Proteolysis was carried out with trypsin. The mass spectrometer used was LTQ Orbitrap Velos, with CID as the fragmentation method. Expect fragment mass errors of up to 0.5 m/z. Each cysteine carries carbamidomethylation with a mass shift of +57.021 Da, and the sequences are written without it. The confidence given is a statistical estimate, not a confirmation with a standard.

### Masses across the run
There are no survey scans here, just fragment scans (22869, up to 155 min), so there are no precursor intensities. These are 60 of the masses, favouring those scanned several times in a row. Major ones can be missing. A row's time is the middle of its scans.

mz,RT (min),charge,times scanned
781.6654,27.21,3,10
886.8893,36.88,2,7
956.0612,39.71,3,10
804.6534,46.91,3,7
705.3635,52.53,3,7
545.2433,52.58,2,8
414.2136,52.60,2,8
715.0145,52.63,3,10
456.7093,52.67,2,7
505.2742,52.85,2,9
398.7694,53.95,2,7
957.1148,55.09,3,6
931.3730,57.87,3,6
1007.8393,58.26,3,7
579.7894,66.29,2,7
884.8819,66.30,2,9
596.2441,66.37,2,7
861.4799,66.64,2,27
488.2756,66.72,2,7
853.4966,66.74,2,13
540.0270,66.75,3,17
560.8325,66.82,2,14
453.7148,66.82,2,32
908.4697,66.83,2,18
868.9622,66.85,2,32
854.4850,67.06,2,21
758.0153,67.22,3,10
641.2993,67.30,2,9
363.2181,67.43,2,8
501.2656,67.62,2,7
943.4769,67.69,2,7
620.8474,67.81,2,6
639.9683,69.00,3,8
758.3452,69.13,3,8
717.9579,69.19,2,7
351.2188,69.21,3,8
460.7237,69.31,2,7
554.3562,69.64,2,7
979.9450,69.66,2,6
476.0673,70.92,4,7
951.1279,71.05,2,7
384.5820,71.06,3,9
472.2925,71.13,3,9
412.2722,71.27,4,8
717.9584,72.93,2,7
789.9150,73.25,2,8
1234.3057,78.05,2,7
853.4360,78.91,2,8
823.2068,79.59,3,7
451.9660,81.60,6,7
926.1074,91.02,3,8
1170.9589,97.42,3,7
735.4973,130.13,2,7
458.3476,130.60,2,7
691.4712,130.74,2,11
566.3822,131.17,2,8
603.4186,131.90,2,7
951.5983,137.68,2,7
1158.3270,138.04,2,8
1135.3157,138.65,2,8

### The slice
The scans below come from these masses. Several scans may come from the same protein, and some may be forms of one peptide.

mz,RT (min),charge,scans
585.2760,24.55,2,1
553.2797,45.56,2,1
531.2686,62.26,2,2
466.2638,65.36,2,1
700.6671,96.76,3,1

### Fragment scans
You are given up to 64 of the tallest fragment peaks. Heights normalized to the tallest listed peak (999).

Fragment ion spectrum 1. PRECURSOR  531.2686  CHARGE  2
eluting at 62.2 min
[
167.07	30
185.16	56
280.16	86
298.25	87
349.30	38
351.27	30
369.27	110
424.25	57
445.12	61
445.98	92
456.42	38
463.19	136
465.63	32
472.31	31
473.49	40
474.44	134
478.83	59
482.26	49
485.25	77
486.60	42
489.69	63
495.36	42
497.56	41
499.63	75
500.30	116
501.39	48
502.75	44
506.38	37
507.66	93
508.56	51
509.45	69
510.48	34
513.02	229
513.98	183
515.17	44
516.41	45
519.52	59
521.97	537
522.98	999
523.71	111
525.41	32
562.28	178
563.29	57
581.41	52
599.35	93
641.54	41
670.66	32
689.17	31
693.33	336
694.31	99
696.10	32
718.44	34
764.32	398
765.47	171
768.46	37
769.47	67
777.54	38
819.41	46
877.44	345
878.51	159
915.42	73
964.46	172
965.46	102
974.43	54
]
Peak labels:
349.30: y3
463.19: y4
562.28: y5
693.33: y6
764.32: y7
877.44: y8
964.46: y9
185.16: b2
298.25: b3
369.27: b4
500.30: b5
599.35: b6
915.42: b9
445.12: y4-H2O
167.07: b2-H2O
280.16: b3-H2O
351.27: b4-H2O
482.26: b5-H2O
581.41: b6-H2O
472.31: a5
521.97: precursor-H2O++
501.39: b5 M+1
563.29: y5 M+1
694.31: y6 M+1
765.47: y7 M+1
878.51: y8 M+1
965.46: y9 M+1
Candidate: PSLAMVNSDK (almost certain)

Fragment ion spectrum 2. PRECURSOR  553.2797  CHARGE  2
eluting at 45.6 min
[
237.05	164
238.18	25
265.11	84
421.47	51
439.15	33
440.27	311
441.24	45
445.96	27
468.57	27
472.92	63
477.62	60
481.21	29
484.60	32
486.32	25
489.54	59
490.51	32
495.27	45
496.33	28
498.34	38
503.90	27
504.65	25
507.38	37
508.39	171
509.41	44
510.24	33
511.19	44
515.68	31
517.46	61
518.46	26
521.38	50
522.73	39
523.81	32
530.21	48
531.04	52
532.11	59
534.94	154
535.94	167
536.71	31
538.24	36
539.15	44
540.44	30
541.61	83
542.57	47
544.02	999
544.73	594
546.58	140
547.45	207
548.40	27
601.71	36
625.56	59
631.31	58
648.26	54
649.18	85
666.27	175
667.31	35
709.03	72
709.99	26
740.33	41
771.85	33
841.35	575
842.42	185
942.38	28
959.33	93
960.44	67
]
Peak labels:
440.27: y4
740.33: y7
841.35: y8
265.11: b2
481.21: b4
666.27: b6
959.33: b9
648.26: b6-H2O
649.18: b6-NH3
942.38: b9-NH3
237.05: a2
544.02: precursor-H2O++
441.24: y4 M+1
667.31: b6 M+1
842.42: y8 M+1
960.44: b9 M+1
Candidate: TYTDNAPPVK (almost certain)

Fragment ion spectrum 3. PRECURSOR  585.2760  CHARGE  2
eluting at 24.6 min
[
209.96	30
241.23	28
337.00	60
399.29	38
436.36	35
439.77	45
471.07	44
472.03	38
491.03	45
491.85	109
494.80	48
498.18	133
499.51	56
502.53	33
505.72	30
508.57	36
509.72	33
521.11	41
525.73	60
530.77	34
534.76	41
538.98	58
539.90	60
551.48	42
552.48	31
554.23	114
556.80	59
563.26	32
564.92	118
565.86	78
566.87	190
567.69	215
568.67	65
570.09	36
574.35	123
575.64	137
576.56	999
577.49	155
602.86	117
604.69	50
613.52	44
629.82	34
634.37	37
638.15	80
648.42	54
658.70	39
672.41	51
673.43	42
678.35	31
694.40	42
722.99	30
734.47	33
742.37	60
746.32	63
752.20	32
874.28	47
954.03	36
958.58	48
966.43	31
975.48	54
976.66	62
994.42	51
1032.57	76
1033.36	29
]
Peak labels:
399.29: y3
498.18: y4
874.28: y7
975.48: y8
576.56: precursor-H2O++
Candidate: HGTFNDVHSR (almost certain)

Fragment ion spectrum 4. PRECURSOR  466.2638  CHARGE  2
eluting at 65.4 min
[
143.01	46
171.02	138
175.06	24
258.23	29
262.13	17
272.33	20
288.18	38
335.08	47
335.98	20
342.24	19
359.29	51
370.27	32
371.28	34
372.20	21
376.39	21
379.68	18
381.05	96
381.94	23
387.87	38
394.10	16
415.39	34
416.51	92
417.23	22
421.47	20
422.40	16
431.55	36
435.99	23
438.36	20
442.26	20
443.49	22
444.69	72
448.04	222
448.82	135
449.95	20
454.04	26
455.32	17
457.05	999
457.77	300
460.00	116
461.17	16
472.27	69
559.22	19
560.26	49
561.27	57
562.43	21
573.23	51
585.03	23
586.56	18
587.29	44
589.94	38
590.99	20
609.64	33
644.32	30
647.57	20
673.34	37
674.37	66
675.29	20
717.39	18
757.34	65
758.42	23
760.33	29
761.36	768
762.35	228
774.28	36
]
Peak labels:
175.06: y1
288.18: y2
359.29: y3
472.27: y4
587.29: y5
674.37: y6
761.36: y7
381.05: y7++
171.02: b2
258.23: b3
460.00: b5
573.23: b6
644.32: b7
757.34: b8
143.01: a2
457.05: precursor-H2O++
461.17: b5 M+1
675.29: y6 M+1
758.42: b8 M+1
762.35: y7 M+1
Candidate: AVSSDLALR (almost certain)

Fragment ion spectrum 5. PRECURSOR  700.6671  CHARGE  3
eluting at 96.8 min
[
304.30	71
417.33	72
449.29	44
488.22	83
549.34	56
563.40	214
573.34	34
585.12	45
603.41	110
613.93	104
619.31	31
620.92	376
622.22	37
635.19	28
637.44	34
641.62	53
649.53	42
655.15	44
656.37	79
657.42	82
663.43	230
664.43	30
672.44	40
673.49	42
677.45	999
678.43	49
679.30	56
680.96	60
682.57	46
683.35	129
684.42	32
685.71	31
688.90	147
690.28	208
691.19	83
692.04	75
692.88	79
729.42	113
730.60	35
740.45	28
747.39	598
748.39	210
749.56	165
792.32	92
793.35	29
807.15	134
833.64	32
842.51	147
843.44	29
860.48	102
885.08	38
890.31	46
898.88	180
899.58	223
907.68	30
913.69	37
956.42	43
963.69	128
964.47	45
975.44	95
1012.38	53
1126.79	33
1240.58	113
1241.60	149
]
Peak labels: no ion series assigned
Candidate: unidentified

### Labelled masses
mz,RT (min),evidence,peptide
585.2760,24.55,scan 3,HGTFNDVHSR
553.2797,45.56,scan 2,TYTDNAPPVK
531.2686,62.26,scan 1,PSLAMVNSDK
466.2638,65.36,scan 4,AVSSDLALR
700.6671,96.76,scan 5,no label